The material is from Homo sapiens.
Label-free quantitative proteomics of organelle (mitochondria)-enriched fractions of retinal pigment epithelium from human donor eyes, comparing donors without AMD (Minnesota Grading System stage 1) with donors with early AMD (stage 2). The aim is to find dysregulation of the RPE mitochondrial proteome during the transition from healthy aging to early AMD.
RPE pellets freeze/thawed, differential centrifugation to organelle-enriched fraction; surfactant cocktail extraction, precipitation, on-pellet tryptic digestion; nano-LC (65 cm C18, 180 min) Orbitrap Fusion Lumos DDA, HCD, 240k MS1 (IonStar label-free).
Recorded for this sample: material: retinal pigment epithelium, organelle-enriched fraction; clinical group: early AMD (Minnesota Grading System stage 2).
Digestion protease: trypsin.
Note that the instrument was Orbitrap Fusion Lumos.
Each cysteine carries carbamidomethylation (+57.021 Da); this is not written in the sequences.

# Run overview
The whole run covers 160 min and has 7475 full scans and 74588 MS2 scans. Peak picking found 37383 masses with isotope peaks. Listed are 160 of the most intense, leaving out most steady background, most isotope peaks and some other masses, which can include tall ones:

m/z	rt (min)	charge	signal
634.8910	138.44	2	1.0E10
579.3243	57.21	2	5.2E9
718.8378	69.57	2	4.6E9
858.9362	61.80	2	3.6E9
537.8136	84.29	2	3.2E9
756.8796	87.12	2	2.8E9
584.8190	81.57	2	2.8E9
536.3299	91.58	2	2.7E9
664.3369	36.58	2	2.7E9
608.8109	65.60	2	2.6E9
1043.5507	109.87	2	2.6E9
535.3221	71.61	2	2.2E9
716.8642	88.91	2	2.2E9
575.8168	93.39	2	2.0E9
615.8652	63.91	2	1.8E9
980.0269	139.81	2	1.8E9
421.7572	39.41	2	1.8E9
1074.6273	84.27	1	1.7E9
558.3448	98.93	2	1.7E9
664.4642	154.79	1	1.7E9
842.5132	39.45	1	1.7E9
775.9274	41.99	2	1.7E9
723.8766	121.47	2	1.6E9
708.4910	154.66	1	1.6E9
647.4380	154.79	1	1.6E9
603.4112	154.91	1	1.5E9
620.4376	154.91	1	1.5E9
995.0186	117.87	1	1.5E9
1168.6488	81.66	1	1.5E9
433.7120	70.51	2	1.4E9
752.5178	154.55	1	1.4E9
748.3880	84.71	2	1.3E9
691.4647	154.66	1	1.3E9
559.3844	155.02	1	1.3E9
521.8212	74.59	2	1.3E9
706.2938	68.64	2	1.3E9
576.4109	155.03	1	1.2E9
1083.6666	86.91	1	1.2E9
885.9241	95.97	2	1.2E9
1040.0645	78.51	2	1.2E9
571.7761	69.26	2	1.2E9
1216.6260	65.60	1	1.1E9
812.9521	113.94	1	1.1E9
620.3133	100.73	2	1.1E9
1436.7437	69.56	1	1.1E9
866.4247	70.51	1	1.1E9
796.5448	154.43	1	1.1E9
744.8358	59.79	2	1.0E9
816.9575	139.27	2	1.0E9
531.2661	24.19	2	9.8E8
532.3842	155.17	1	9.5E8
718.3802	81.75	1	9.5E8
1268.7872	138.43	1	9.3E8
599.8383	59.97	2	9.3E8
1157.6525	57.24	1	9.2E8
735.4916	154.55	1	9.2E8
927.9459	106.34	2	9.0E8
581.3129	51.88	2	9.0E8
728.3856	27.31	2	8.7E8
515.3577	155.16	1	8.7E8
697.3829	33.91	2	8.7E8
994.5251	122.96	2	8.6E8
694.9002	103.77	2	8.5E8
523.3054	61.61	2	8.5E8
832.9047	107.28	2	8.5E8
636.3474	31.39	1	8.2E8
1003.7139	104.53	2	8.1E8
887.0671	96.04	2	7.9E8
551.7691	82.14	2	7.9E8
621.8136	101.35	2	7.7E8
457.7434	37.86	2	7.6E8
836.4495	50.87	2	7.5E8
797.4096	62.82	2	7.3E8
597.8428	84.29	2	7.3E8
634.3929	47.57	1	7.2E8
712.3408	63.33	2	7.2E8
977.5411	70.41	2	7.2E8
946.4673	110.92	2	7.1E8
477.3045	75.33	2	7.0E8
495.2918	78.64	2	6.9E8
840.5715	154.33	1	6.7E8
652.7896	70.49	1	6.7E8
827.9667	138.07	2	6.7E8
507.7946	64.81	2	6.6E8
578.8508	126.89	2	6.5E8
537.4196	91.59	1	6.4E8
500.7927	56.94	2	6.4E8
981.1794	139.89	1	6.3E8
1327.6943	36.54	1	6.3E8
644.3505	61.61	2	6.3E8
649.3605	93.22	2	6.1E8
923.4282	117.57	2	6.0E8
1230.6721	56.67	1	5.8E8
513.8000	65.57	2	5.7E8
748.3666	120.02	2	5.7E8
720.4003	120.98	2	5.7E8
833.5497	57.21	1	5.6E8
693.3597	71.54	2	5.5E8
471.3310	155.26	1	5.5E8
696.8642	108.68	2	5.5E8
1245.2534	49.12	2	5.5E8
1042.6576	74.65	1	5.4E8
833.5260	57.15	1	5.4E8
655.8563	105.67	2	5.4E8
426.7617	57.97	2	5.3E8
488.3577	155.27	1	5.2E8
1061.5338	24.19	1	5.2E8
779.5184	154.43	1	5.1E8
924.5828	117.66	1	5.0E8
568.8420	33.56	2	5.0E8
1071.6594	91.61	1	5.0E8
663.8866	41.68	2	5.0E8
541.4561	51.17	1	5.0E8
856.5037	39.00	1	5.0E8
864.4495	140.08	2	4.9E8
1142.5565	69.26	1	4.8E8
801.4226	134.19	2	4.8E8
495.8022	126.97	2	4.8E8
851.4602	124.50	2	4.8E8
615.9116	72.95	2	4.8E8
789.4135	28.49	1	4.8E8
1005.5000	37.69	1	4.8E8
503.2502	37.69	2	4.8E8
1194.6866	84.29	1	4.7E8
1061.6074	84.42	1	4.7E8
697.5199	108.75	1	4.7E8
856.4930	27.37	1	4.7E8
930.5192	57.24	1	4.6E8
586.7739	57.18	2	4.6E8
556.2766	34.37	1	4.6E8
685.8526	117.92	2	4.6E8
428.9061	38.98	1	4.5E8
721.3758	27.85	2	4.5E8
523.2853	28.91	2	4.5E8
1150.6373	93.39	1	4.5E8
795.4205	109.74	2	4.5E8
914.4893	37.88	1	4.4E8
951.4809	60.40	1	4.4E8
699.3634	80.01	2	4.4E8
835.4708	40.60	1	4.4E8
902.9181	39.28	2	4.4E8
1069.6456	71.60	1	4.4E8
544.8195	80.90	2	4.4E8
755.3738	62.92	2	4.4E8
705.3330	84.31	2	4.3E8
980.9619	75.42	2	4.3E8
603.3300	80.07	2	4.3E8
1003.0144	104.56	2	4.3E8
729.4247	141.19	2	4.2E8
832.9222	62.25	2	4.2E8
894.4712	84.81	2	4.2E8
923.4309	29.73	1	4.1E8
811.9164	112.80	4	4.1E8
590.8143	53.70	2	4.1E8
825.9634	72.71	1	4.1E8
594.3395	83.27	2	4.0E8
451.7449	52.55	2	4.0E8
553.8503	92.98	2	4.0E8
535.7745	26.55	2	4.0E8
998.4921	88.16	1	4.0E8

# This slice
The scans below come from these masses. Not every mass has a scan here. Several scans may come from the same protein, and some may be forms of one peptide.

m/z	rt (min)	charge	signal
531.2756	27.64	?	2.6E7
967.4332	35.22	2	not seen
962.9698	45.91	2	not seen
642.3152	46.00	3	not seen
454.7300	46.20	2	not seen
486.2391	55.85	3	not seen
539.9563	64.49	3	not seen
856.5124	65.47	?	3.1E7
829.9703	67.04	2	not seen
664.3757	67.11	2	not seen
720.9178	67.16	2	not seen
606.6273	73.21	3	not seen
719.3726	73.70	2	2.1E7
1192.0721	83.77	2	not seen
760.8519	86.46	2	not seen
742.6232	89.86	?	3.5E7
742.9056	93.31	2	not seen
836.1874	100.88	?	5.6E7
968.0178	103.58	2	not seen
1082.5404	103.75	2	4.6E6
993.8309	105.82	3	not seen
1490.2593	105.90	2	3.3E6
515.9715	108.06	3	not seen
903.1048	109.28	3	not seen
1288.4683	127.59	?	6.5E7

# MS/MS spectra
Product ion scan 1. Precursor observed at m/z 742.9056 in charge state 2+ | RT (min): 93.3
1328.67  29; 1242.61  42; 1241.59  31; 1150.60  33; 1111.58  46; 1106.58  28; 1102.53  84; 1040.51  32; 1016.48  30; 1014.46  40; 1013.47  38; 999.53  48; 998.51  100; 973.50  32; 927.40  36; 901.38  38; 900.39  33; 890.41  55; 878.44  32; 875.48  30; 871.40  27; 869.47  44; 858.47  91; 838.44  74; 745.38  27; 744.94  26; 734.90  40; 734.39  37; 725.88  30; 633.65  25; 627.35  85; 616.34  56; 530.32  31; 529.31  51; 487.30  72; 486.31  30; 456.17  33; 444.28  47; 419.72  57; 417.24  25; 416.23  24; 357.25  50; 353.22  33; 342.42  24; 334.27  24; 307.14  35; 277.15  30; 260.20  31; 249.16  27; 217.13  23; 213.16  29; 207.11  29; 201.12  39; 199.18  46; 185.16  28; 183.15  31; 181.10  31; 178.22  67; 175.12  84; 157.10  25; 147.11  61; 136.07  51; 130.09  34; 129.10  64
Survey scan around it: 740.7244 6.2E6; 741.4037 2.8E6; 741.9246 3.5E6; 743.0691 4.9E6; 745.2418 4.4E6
Interpreted peaks: {"998.51": "b8", "858.47": "y7", "627.35": "b5", "175.12": "y1", "1102.53": "y9", "487.30": "y4", "616.34": "y5", "199.18": "a2", "1111.58": "b9", "869.47": "b7", "734.39": "parent-NH3^2", "973.50": "y8", "1241.59": "y10-NH3", "745.38": "y6"}
Rank 1: ILREDLEELQAR (confident, 99%)
Source protein: NADH-cytochrome b5 reductase 1 (CYB5R1, Q9UHQ9)

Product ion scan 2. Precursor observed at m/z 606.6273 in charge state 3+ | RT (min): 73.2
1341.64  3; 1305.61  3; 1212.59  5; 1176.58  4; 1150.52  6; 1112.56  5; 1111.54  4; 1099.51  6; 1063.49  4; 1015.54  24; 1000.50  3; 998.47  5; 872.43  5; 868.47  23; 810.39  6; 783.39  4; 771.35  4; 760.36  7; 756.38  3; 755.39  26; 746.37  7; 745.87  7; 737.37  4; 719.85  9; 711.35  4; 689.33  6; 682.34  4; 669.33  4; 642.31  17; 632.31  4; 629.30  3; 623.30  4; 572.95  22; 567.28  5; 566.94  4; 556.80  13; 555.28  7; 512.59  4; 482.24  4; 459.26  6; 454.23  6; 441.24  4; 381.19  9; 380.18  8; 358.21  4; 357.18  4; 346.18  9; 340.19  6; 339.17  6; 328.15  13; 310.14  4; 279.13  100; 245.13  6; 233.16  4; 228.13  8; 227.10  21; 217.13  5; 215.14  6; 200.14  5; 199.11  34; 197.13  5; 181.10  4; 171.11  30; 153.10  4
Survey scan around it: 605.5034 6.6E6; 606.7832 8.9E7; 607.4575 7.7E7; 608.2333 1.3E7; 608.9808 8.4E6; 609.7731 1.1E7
Interpreted peaks: {"279.13": "y2", "199.11": "b2", "171.11": "a2", "755.39": "a7", "572.95": "y14^3", "227.10": "int(PE)", "328.15": "b3", "381.19": "int(HDK)", "719.85": "b12^2", "228.13": "int(LN)", "380.18": "y3", "760.36": "y6", "746.37": "y12^2 isotope", "745.87": "y12^2", "555.28": "b5", "339.17": "int(ELN-H2O)", "454.23": "int(PELN)", "810.39": "y13^2", "689.33": "y11^2", "1150.52": "y9", "340.19": "int(PEL)", "200.14": "int(LN-CO)", "310.14": "b3-H2O", "181.10": "b2-H2O", "482.24": "int(HDKT)", "441.24": "b4", "623.30": "y5", "357.18": "int(ELN)", "711.35": "b12-NH3^2", "682.34": "int(PELNLD)", "632.31": "y10^2", "783.39": "b7"}
Rank 1: TPELNLDQFHDKTPY (confident, 99%)
Source protein: Calnexin (CANX, P27824)

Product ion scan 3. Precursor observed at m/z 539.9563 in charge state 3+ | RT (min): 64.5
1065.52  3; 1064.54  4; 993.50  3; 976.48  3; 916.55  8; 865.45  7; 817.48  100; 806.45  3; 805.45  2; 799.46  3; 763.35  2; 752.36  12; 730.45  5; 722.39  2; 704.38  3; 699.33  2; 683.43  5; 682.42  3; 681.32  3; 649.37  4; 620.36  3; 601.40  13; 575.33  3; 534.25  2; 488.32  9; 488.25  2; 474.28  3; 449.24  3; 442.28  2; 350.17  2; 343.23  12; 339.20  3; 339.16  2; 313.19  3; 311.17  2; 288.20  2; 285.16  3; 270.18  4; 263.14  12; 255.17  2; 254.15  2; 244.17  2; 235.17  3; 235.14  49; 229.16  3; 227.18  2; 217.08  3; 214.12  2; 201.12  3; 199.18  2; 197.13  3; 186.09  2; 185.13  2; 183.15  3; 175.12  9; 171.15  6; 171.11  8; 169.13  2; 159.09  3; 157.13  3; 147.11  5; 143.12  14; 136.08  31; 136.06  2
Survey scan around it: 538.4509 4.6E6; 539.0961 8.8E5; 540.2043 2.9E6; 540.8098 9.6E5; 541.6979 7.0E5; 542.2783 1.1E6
Interpreted peaks: none
Rank 1: no peptide assigned

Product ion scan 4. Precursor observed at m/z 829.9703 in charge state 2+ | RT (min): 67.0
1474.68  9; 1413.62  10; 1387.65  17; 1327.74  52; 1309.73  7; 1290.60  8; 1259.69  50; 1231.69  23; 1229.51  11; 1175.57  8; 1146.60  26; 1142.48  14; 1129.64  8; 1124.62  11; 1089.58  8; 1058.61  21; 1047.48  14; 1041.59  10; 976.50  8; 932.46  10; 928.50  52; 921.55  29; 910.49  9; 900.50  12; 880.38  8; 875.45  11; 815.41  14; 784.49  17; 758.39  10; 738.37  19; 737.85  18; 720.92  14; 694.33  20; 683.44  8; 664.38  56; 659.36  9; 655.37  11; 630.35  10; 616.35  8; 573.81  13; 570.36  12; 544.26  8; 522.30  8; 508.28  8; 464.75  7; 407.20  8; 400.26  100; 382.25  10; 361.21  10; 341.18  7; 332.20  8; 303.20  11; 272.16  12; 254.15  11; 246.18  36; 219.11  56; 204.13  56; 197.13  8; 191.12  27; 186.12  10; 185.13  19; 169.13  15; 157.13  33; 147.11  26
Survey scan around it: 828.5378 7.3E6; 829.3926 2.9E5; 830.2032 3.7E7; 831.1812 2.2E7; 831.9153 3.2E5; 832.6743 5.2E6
Interpreted peaks: {"400.26": "y4", "664.38": "y13^2", "219.11": "b2", "204.13": "y2", "1327.74": "y13", "1259.69": "b12", "157.13": "int(AL-CO)", "921.55": "y9", "191.12": "a2", "147.11": "y1", "1146.60": "b11", "1231.69": "a12", "1058.61": "y10", "185.13": "int(AL)", "784.49": "y8", "169.13": "int(PV-CO)", "720.92": "y14^2", "573.81": "b11^2", "272.16": "int(TLG)", "570.36": "y6", "254.15": "int(PVG)", "875.45": "b8", "655.37": "y13-H2O^2", "303.20": "y3", "382.25": "y4-H2O", "630.35": "b12^2", "186.12": "y2-H2O", "1041.59": "y10-NH3", "1089.58": "b10", "683.44": "y7", "197.13": "int(PV)", "1129.64": "y11", "976.50": "b9", "544.26": "int(PTAHH)", "407.20": "int(PTAH)", "332.20": "b3", "1309.73": "y13-H2O"}
Rank 1: FALPTAHHTLGLPVGK (confident, 99%)
Source protein: NADH-cytochrome b5 reductase 1 (CYB5R1, Q9UHQ9)

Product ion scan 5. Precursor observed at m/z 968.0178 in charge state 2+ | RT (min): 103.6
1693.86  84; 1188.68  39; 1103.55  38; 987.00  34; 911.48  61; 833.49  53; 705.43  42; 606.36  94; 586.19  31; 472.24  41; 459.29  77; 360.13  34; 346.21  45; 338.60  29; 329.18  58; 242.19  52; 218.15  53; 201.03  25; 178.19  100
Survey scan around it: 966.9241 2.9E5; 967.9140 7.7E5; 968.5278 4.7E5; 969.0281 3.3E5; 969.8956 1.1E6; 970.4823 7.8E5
Interpreted peaks: {"606.36": "y5", "1693.86": "y14", "459.29": "y4", "911.48": "y15^2", "329.18": "y3-NH3", "218.15": "y2", "833.49": "y7", "242.19": "b2", "346.21": "y3", "705.43": "y6", "472.24": "b4", "1188.68": "y10"}
Rank 1: IKN[Deamidated]DFQNLQQVFLQAK (fairly confident, 95%)
Source protein: Collectin-12 (COLEC12, Q5KU26)

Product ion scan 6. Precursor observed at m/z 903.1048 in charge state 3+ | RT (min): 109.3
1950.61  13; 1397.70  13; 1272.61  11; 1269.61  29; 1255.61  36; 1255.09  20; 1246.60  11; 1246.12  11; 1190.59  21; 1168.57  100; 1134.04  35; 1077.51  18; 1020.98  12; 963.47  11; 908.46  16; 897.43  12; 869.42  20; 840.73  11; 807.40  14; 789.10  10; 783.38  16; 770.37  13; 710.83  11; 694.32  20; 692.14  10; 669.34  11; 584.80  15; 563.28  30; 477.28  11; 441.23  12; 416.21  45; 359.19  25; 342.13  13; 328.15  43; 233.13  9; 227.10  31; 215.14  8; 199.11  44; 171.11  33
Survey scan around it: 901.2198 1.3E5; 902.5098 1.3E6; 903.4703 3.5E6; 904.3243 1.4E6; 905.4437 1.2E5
Relative to scan 2, this peptide measures about 889.43 Da heavier. Recurring here: that scan's b2, b3, b4 and b7. Moved by the same mass, divided by the ion's charge: scan 2's y2 to 1168.57 (y10 here), y3 to 1269.61 (y11 here), y11^2 to 1134.04 (y19^2 here), y12^2 to 1190.59 (y20^2 here), y13^2 to 1255.09 (y21^2 here).
Interpreted peaks: {"1168.57": "y10", "416.21": "y4", "199.11": "b2", "328.15": "b3", "1134.04": "y19^2", "171.11": "a2", "227.10": "int(PE)", "563.28": "y5", "1269.61": "y11", "359.19": "y3", "1190.59": "y20^2", "869.42": "y22^3", "1255.09": "y21^2", "694.32": "y6", "908.46": "y8", "783.38": "b7", "584.80": "y10^2", "807.40": "y7", "770.37": "b13^2", "1397.70": "y12", "897.43": "parent-NH3^3", "441.23": "b4", "1246.60": "y21-NH3^2", "1272.61": "b22-NH3^2", "1246.12": "y21-H2O^2", "215.14": "int(TI)"}
Rank 1: TPELNLDQFHDKTPYTIMFGPDK (confident, 99%)
Source protein: Calnexin (CANX, P27824)

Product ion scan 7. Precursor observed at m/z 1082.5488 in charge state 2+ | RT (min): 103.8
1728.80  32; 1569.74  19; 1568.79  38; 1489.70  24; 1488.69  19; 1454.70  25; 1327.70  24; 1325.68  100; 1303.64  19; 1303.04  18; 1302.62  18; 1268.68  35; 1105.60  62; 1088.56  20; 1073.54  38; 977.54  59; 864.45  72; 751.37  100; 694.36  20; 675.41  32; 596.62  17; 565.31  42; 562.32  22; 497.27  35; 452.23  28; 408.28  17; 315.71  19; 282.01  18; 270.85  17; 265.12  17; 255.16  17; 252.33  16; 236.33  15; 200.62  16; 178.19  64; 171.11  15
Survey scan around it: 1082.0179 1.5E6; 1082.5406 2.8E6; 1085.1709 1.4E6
Interpreted peaks: none
Rank 1: not identified

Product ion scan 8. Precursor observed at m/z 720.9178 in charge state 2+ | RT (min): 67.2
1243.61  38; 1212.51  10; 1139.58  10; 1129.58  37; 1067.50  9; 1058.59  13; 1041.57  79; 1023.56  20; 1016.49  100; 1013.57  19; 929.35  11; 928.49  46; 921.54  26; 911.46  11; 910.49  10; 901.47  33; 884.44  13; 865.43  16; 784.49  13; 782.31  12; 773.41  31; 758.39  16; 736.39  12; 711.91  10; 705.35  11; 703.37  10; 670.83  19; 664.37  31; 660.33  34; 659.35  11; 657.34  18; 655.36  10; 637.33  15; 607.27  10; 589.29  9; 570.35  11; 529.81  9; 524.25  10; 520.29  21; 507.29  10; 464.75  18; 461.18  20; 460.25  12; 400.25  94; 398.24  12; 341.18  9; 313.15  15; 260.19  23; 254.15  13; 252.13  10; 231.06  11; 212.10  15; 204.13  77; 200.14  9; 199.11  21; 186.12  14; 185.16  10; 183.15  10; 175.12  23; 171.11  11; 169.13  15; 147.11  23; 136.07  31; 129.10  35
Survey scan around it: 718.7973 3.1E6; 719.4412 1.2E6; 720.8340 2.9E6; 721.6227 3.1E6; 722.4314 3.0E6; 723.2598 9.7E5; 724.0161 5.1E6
Relative to scan 4, this peptide measures about 218.10 Da lighter. Recurring here: that scan's y1, y2, y4, y6, y8, y9, y10 and y13^2. Moved by the same mass, divided by the ion's charge: that scan's b8 to 657.34 (b6 here), b9 to 758.39 (b7 here), b11 to 928.49 (b9 here), b11^2 to 464.75 (b9^2 here), b12 to 1041.57 (b10 here).
Interpreted peaks: {"400.25": "y4", "1041.57": "b10", "204.13": "y2", "928.49": "b9", "129.10": "y1-H2O", "664.37": "y13^2", "921.54": "y9", "147.11": "y1", "199.11": "int(PT)", "520.29": "b5", "1023.56": "b10-H2O", "1013.57": "a10", "657.34": "b6", "464.75": "b9^2", "758.39": "b7", "186.12": "y2-H2O", "254.15": "int(PVG)", "1058.59": "y10", "784.49": "y8", "171.11": "int(LG)", "570.35": "y6", "183.15": "a2", "711.91": "parent-H2O^2", "910.49": "b9-H2O", "655.36": "y13-H2O^2", "529.81": "y10^2"}
Rank 1: LPTAHHTLGLPVGK (confident, 99%)
Source protein: NADH-cytochrome b5 reductase 1 (CYB5R1, Q9UHQ9)

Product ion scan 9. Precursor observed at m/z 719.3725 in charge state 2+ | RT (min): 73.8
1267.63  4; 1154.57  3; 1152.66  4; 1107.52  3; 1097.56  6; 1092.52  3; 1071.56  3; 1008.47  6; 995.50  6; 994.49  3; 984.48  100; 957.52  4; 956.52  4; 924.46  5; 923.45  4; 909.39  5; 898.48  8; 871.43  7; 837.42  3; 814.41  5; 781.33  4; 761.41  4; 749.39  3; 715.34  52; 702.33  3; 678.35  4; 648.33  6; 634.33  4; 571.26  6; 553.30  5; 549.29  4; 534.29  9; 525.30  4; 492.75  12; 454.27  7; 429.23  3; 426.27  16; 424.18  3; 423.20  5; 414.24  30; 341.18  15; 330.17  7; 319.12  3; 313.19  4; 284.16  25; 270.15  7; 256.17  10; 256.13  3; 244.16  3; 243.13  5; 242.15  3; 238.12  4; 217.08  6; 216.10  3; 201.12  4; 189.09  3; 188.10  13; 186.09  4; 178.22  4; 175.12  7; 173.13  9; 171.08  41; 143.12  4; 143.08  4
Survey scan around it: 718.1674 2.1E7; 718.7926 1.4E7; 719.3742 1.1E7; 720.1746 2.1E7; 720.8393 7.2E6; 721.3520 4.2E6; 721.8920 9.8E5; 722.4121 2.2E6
Interpreted peaks: {"984.48": "y10", "715.34": "y7", "171.08": "int(P[Oxidation]G)", "414.24": "y4", "284.16": "b3", "426.27": "a5", "341.18": "b4", "492.75": "y10^2", "256.17": "a3", "270.15": "int(P[Oxidation]GV)", "871.43": "y9", "454.27": "b5", "1097.56": "y11", "571.26": "int(P[Oxidation]GVPGM[Oxidation])", "553.30": "int(P[Oxidation]GLP[Oxidation]GV)", "814.41": "y8", "634.33": "y13^2", "143.08": "int(P[Oxidation]G-CO)", "313.19": "a4", "549.29": "y11^2", "143.12": "a2", "1267.63": "y13", "244.16": "y2"}
Rank 1: GLP[Oxidation]GLP[Oxidation]GVPGM[Oxidation]P[Oxidation]GPK (tentative, 45%) / GLP[Oxidation]GLP[Oxidation]GVP[Oxidation]GMP[Oxidation]GPK (doubtful, 25%)
These differ only in where the modification sits.
Source protein: Collectin-12 (COLEC12, Q5KU26), if the peptide is right

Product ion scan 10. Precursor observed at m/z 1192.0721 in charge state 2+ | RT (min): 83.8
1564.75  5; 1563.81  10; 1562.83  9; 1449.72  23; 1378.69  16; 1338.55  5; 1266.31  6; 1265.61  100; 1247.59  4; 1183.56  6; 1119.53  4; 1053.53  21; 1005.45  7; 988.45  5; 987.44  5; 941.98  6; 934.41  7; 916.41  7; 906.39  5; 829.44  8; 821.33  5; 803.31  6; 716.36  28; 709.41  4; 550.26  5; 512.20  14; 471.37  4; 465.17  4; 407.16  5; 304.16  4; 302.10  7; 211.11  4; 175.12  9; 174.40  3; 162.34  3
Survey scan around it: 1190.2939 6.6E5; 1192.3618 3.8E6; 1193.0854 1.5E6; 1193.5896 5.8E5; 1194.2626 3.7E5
Interpreted peaks: {"1265.61": "y11", "716.36": "y6", "1449.72": "y13", "1053.53": "y9", "1378.69": "y12", "512.20": "b5-H2O", "1562.83": "y14", "175.12": "y1", "829.44": "y7", "934.41": "b8", "1005.45": "b9", "916.41": "b8-H2O", "302.10": "int(GED)", "1183.56": "parent-NH3^2", "803.31": "b7-H2O", "407.16": "int(DYQ)", "550.26": "int(PDSHL)", "988.45": "b9-H2O isotope", "821.33": "b7", "987.44": "b9-H2O", "1247.59": "y11-H2O", "211.11": "b2-H2O", "304.16": "y2"}
Rank 1: EVGEDYQIAIPDSHLPVSEER (fairly confident, 90%)
Source protein: Rho guanine nucleotide exchange factor 12 (ARHGEF12, Q9NZN5)

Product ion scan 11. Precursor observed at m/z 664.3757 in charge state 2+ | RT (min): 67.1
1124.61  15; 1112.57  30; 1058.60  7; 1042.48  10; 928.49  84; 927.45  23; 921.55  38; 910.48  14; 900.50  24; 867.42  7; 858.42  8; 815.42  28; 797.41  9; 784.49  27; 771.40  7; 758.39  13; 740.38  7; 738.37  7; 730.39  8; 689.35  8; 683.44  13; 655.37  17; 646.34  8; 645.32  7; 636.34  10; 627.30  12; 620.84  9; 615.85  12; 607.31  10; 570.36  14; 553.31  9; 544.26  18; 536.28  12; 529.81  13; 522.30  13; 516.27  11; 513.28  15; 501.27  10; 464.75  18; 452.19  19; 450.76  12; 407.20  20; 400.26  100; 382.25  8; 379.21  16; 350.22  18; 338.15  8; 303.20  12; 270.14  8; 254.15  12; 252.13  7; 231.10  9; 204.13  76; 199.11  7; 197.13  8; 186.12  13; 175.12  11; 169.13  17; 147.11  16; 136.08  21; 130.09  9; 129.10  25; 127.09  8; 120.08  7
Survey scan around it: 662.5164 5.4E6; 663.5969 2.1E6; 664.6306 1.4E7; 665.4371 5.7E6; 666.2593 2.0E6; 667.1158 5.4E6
Relative to scan 8, this peptide measures about 113.08 Da lighter. Shared peaks include scan 8's y1, y2, y4, y6, y8, y9, y10 and y10^2. Moved by the same mass: that scan's b5 to 407.20 (b4 here), b6 to 544.26 (b5 here), b7 to 645.32 (b6 here), b9 to 815.42 (b8 here), b10 to 928.49 (b9 here).
Interpreted peaks: {"400.26": "y4", "928.49": "b9", "204.13": "y2", "921.55": "y9", "815.42": "b8", "784.49": "y8", "129.10": "y1-H2O", "900.50": "a9", "407.20": "b4", "464.75": "b9^2", "544.26": "b5", "169.13": "int(PV-CO)", "655.37": "parent-H2O^2", "379.21": "a4", "147.11": "y1", "1124.61": "b11", "513.28": "b10^2", "910.48": "b9-H2O", "570.36": "y6", "186.12": "y2-H2O", "683.44": "y7", "529.81": "y10^2", "758.39": "b7", "627.30": "b6-H2O", "254.15": "int(PVG)", "303.20": "y3", "615.85": "y12^2", "516.27": "a5", "130.09": "y1-NH3", "797.41": "b8-H2O", "197.13": "int(PV)", "270.14": "b3", "382.25": "y4-H2O", "730.39": "a7", "740.38": "b7-H2O", "645.32": "b6", "199.11": "b2", "1058.60": "y10", "252.13": "b3-H2O"}
Rank 1: PTAHHTLGLPVGK (confident, 99%)
Source protein: NADH-cytochrome b5 reductase 1 (CYB5R1, Q9UHQ9)

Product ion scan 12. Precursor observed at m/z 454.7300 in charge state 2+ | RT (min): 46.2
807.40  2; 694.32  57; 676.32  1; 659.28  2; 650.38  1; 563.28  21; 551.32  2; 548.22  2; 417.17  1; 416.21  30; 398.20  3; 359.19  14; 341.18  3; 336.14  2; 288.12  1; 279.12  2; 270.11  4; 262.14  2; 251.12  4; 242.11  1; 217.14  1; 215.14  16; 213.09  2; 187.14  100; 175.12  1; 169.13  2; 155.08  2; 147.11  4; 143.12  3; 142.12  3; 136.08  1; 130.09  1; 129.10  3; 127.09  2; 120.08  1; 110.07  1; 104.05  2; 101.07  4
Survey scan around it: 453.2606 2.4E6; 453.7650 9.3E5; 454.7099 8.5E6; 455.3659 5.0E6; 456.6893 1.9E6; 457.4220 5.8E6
Against scan 6, this peptide measures about 1798.85 Da lighter. Recurring here: that scan's y3, y4, y5, y6 and y7.
Interpreted peaks: {"187.14": "a2", "694.32": "y6", "416.21": "y4", "563.28": "y5", "215.14": "b2", "359.19": "y3", "270.11": "int(GPD)", "251.12": "int(MF-CO)", "147.11": "y1", "341.18": "y3-H2O", "129.10": "y1-H2O", "398.20": "y4-H2O", "807.40": "y7", "104.05": "immonium M", "213.09": "int(PD)", "262.14": "y2", "336.14": "int(MFG)", "279.12": "int(MF)", "127.09": "int(GP-CO)", "155.08": "int(GP)", "120.08": "immonium F", "130.09": "y1-NH3", "676.32": "y6-H2O"}
Rank 1: TIMFGPDK (confident, 99%)
Source protein: Calnexin (CANX, P27824)

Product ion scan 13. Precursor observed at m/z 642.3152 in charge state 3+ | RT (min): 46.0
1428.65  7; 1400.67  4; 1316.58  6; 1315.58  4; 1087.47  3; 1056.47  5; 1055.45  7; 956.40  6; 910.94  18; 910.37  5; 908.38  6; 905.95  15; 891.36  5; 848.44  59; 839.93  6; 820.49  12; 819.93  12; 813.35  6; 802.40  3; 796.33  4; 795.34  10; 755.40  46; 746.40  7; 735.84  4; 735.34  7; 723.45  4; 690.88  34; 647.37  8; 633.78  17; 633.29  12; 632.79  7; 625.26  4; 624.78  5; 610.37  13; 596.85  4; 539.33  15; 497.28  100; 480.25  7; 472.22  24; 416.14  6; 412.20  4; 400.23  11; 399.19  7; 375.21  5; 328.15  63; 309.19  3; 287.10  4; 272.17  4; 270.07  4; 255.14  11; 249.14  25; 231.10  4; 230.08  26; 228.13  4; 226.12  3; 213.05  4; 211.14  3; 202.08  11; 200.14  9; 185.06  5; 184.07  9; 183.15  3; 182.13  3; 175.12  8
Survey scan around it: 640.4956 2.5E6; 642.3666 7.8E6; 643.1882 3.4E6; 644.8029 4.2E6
Interpreted peaks: {"497.28": "y5", "848.44": "y16^2", "755.40": "y14^2", "690.88": "y13^2", "230.08": "b2", "249.14": "y5^2", "905.95": "y17^2", "539.33": "y10^2", "610.37": "y6", "819.93": "y15^2", "820.49": "y8", "202.08": "a2", "255.14": "y2-NH3", "400.23": "y4", "175.12": "y1", "647.37": "y12^2", "746.40": "y14-H2O^2", "480.25": "y5-NH3", "1428.65": "b13", "416.14": "b4", "839.93": "y16-NH3^2", "287.10": "b3", "272.17": "y2", "213.05": "b2-NH3", "596.85": "y11^2", "270.07": "b3-NH3", "723.45": "y7", "1315.58": "b12", "1400.67": "a13", "183.15": "int(PL-CO)", "226.12": "int(PGA)", "211.14": "int(PL)"}
Rank 1: NDGEESTDRTPLLPGAPR (confident, 99%)
Source protein: Sialin (SLC17A5, Q9NRA2)

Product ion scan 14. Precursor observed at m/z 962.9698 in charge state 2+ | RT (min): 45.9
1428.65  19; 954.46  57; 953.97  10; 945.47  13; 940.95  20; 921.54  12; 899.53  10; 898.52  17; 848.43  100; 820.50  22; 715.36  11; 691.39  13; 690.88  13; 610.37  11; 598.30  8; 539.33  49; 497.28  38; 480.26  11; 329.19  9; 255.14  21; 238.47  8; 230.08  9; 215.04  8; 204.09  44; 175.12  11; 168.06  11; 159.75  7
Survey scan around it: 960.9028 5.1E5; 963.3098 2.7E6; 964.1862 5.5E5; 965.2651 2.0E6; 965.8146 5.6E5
Same neutral mass as scan 13, at another charge and at about the same time. Shared peaks include scan 13's b13, y1, y5, y6, y8, y10^2, y13^2 and y16^2.
Interpreted peaks: {"848.43": "y16^2", "954.46": "parent-NH3^2", "539.33": "y10^2", "497.28": "y5", "820.50": "y8", "255.14": "y2-NH3", "1428.65": "b13", "691.39": "y13^2 isotope", "690.88": "y13^2", "921.54": "y9", "480.26": "y5-NH3", "175.12": "y1", "610.37": "y6", "953.97": "parent-H2O^2", "230.08": "b2"}
Rank 1: NDGEESTDRTPLLPGAPR (fairly confident, 90%)
Source protein: Sialin (SLC17A5, Q9NRA2)

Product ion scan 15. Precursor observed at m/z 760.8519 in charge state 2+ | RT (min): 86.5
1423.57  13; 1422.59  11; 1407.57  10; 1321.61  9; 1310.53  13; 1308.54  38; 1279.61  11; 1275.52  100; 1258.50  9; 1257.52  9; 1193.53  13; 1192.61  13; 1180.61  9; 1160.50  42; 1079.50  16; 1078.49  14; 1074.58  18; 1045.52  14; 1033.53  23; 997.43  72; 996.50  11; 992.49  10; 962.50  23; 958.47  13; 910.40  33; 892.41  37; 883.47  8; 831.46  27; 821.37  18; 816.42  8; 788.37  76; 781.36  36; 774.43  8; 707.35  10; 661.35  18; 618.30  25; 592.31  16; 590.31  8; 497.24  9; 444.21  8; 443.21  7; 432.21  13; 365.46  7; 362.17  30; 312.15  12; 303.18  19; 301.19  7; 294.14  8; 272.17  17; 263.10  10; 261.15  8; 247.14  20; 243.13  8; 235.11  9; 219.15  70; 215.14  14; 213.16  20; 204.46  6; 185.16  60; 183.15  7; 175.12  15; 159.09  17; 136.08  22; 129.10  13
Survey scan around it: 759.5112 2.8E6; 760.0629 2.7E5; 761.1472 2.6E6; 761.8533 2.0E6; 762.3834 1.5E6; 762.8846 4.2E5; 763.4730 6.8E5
Interpreted peaks: {"185.16": "a2", "1308.54": "y11", "892.41": "y8", "213.16": "b2", "821.37": "y7", "159.09": "immonium W", "592.31": "y5", "1079.50": "y9 isotope", "1078.49": "y9", "1193.53": "y10", "129.10": "y1-H2O", "707.35": "y6", "443.21": "b4"}
Rank 1: IVDDWANDGW[Dioxidation]GLK (fairly confident, 85%)
Source protein: Calnexin (CANX, P27824)

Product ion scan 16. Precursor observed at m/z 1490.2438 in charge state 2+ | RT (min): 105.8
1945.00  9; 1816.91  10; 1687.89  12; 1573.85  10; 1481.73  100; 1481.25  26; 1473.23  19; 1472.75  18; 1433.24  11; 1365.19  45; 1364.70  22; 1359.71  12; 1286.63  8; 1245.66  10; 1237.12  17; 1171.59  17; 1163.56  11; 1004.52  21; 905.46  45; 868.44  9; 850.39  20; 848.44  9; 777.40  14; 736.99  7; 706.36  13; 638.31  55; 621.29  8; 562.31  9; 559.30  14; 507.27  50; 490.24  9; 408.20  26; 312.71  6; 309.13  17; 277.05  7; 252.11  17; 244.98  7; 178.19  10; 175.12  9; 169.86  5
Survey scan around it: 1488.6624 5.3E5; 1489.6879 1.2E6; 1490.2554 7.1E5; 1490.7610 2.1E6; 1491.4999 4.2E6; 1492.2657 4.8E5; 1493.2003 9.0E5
Interpreted peaks: {"1481.73": "parent-NH3^2", "638.31": "b6", "507.27": "b5", "1365.19": "y27^2 isotope", "905.46": "y10", "1481.25": "parent-H2O^2", "408.20": "b4", "1364.70": "y27^2", "1004.52": "y11", "850.39": "b8", "252.11": "b2", "1237.12": "y24^2", "309.13": "b3", "1171.59": "y23^2", "777.40": "y8", "559.30": "y6", "706.36": "y7", "1687.89": "y17", "1359.71": "y14", "1163.56": "b11", "1433.24": "y28^2", "1245.66": "y13", "1573.85": "y16", "1816.91": "y18", "848.44": "y9", "490.24": "b5-NH3", "1945.00": "y19", "175.12": "y1", "621.29": "b6-NH3", "1286.63": "y25^2"}
Rank 1: NHGVVMPDANKENTLNQLVGAAFGAAGQR (confident, 99%)
Source protein: Methylmalonate-semialdehyde/malonate-semialdehyde dehydrogenase [acylating], mitochondrial (ALDH6A1, Q02252)

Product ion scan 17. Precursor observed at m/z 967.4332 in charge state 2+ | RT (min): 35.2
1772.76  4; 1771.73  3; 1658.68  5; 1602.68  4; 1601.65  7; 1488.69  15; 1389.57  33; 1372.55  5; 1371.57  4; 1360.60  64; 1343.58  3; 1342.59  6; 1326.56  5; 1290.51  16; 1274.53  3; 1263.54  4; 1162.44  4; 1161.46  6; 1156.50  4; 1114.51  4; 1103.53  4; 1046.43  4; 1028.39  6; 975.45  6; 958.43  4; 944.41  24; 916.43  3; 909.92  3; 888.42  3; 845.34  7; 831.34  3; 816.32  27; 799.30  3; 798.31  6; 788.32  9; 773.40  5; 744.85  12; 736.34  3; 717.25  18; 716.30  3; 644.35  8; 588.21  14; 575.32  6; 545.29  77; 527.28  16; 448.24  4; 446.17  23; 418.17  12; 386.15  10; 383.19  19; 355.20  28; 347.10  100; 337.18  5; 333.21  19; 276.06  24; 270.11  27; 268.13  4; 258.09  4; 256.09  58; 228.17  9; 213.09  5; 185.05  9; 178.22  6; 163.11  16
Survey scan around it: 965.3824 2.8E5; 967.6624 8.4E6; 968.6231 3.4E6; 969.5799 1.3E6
Interpreted peaks: none
Rank 1: no reliable match

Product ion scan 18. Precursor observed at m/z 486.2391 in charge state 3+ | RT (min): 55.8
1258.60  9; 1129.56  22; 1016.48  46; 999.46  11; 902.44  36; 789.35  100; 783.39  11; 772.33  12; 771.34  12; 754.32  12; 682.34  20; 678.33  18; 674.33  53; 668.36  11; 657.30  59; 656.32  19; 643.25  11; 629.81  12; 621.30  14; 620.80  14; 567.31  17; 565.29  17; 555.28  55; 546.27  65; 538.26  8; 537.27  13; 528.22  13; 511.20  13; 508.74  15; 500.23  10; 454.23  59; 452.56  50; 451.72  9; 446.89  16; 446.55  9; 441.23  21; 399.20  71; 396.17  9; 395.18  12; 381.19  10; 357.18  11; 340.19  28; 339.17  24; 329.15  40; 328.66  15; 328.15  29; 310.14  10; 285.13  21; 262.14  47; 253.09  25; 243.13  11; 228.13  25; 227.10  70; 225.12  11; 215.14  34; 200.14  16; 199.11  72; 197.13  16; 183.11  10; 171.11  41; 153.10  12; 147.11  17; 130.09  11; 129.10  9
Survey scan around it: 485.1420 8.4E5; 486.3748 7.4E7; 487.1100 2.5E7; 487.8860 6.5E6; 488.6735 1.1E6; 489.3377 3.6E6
Compared with scan 2, the neutral mass is about 361.16 Da lighter. Recurring here: scan 2's b2, b3, b4, b5 and b7. Shifted by that mass, divided by the ion's charge: that scan's y5 to 262.14 (y2 here), y6 to 399.20 (y3 here), y9 to 789.35 (y6 here), y10^2 to 451.72 (y7^2 here), y11^2 to 508.74 (y8^2 here).
Interpreted peaks: {"789.35": "y6", "199.11": "b2", "399.20": "y3", "227.10": "int(PE)", "546.27": "y4", "454.23": "int(PELN)", "657.30": "y5-NH3", "555.28": "b5", "674.33": "y5", "452.56": "y11^3", "262.14": "y2", "1016.48": "y8", "171.11": "a2", "329.15": "y5-NH3^2", "902.44": "y7", "215.14": "int(EL-CO)", "328.15": "b3", "340.19": "int(PEL)", "228.13": "int(LN)", "253.09": "int(HD)", "339.17": "int(ELN-H2O)", "1129.56": "y9", "441.23": "b4", "285.13": "int(FH)", "682.34": "int(PELNLD)", "656.32": "y5-H2O", "678.33": "y11^2", "567.31": "int(PELNL)", "147.11": "y1", "565.29": "y9^2", "200.14": "int(LN-CO)", "508.74": "y8^2", "328.66": "y5-H2O^2", "621.30": "y10-H2O^2 isotope", "620.80": "y10-H2O^2", "537.27": "b5-H2O", "528.22": "int(DQFH)", "771.34": "y6-H2O", "629.81": "y10^2", "772.33": "y6-NH3", "395.18": "y6^2", "225.12": "int(EL-H2O)", "357.18": "int(ELN)", "130.09": "y1-NH3", "999.46": "y8-NH3", "243.13": "int(EL)", "783.39": "b7", "668.36": "b6", "310.14": "b3-H2O", "381.19": "y3-H2O", "500.23": "y8-NH3^2", "451.72": "y7^2", "129.10": "y1-H2O", "1258.60": "y10"}
Rank 1: TPELNLDQFHDK (confident, 99%)
Source protein: Calnexin (CANX, P27824)

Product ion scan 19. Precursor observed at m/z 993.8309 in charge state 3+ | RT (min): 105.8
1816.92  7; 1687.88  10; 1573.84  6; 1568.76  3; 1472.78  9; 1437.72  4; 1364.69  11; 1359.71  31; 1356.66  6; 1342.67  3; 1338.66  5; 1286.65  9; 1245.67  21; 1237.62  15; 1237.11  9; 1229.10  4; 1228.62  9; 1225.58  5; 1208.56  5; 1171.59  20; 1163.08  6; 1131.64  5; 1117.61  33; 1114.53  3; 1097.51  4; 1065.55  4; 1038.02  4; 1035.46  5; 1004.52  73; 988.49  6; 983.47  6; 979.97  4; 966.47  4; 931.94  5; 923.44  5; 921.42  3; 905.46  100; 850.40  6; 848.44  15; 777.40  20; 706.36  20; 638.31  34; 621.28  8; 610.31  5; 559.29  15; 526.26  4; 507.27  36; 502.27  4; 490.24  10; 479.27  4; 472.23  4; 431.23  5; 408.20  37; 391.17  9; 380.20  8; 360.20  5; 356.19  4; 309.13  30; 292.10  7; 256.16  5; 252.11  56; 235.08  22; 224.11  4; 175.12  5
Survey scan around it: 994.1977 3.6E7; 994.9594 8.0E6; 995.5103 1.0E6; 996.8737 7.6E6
Same neutral mass as scan 16, at another charge and at about the same time. Recurring here: scan 16's y14, y16, y17, y18, y23^2, y24^2, y25^2 and y27^2.
Interpreted peaks: {"905.46": "y10", "1004.52": "y11", "252.11": "b2", "408.20": "b4", "507.27": "b5", "638.31": "b6", "1117.61": "y12", "1359.71": "y14", "309.13": "b3", "235.08": "b2-NH3", "1245.67": "y13", "777.40": "y8", "1171.59": "y23^2", "706.36": "y7", "559.29": "y6", "848.44": "y9", "1237.62": "y24^2 isotope", "1364.69": "y27^2", "490.24": "b5-NH3", "1687.88": "y17", "1286.65": "y25^2", "1472.78": "y15", "1237.11": "y24^2", "391.17": "b4-NH3", "380.20": "a4", "621.28": "b6-NH3", "292.10": "b3-NH3", "1816.92": "y18", "1573.84": "y16", "1163.08": "y23-NH3^2", "988.49": "b18^2", "1035.46": "b10", "360.20": "y3", "431.23": "y4", "175.12": "y1", "923.44": "b17-NH3^2", "256.16": "int(GVV)", "931.94": "b17^2", "610.31": "a6", "502.27": "y5", "356.19": "int(LNQ)", "979.97": "b18-NH3^2", "526.26": "int(PDANK)", "224.11": "a2", "1065.55": "y21^2", "479.27": "a5", "1038.02": "b19^2", "921.42": "b9"}
Rank 1: NHGVVMPDANKENTLNQLVGAAFGAAGQR (confident, 99%)
Source protein: Methylmalonate-semialdehyde/malonate-semialdehyde dehydrogenase [acylating], mitochondrial (ALDH6A1, Q02252)

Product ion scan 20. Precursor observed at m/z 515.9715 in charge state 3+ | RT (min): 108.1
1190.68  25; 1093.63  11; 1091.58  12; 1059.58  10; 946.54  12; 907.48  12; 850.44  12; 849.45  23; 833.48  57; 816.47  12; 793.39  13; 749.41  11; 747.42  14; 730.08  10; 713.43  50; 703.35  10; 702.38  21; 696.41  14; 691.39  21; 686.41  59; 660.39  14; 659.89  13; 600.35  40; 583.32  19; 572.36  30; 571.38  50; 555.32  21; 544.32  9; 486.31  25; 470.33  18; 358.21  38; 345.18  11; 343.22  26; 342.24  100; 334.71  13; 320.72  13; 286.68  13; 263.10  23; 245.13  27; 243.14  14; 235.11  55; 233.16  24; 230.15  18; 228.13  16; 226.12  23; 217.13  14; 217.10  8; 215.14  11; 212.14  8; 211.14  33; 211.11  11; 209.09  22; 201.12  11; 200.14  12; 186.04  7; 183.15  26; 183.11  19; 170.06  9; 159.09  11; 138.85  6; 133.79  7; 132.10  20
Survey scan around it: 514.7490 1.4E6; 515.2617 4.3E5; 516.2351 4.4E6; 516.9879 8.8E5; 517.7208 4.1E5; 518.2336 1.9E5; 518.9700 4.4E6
Interpreted peaks: {"342.24": "y3", "686.41": "y6", "833.48": "y7", "713.43": "b6", "571.38": "y5", "600.35": "b5", "358.21": "int(PFL)", "486.31": "int(KPFL)", "1190.68": "y10", "132.10": "y1", "583.32": "b5-NH3", "470.33": "y4", "228.13": "b2", "696.41": "b6-NH3", "660.39": "y11^2 isotope", "659.89": "y11^2", "200.14": "a2", "1093.63": "y9", "345.18": "int(DTK)", "211.11": "b2-NH3"}
Rank 1: LNKPFLFDTKPLI (confident, 99%)
Source protein: Calnexin (CANX, P27824)

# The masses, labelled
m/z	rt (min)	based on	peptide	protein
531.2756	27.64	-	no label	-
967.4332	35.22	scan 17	no label	-
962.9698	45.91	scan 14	NDGEESTDRTPLLPGAPR	SLC17A5
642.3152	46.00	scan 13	NDGEESTDRTPLLPGAPR	SLC17A5
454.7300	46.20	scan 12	TIMFGPDK	CANX
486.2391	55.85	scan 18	TPELNLDQFHDK	CANX
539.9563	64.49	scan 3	no label	-
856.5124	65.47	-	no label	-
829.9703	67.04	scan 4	FALPTAHHTLGLPVGK	CYB5R1
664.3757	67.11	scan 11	PTAHHTLGLPVGK	CYB5R1
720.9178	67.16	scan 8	LPTAHHTLGLPVGK	CYB5R1
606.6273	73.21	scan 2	TPELNLDQFHDKTPY	CANX
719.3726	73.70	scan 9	GLP[Oxidation]GLP[Oxidation]GVPGM[Oxidation]P[Oxidation]GPK (only a guess)	COLEC12, if the peptide is right
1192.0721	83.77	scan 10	EVGEDYQIAIPDSHLPVSEER	ARHGEF12
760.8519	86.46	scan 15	IVDDWANDGW[Dioxidation]GLK	CANX
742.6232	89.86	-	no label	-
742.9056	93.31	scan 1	ILREDLEELQAR	CYB5R1
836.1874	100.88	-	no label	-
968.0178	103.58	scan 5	IKN[Deamidated]DFQNLQQVFLQAK	COLEC12
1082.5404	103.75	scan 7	no label	-
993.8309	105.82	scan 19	NHGVVMPDANKENTLNQLVGAAFGAAGQR	ALDH6A1
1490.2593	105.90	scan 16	NHGVVMPDANKENTLNQLVGAAFGAAGQR	ALDH6A1
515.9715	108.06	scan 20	LNKPFLFDTKPLI	CANX
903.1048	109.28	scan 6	TPELNLDQFHDKTPYTIMFGPDK	CANX
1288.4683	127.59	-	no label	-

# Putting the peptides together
- Scans 1, 4, 8 and 11: 4 peptides of NADH-cytochrome b5 reductase 1 (CYB5R1, Q9UHQ9). These scans cover residues 66-81 and 221-232 of its 305 residues.
- Scans 2, 6, 12, 15, 18 and 20: 6 peptides of Calnexin (CANX, P27824). These scans cover residues 135-147, 171-193 and 446-458 of its 592 residues.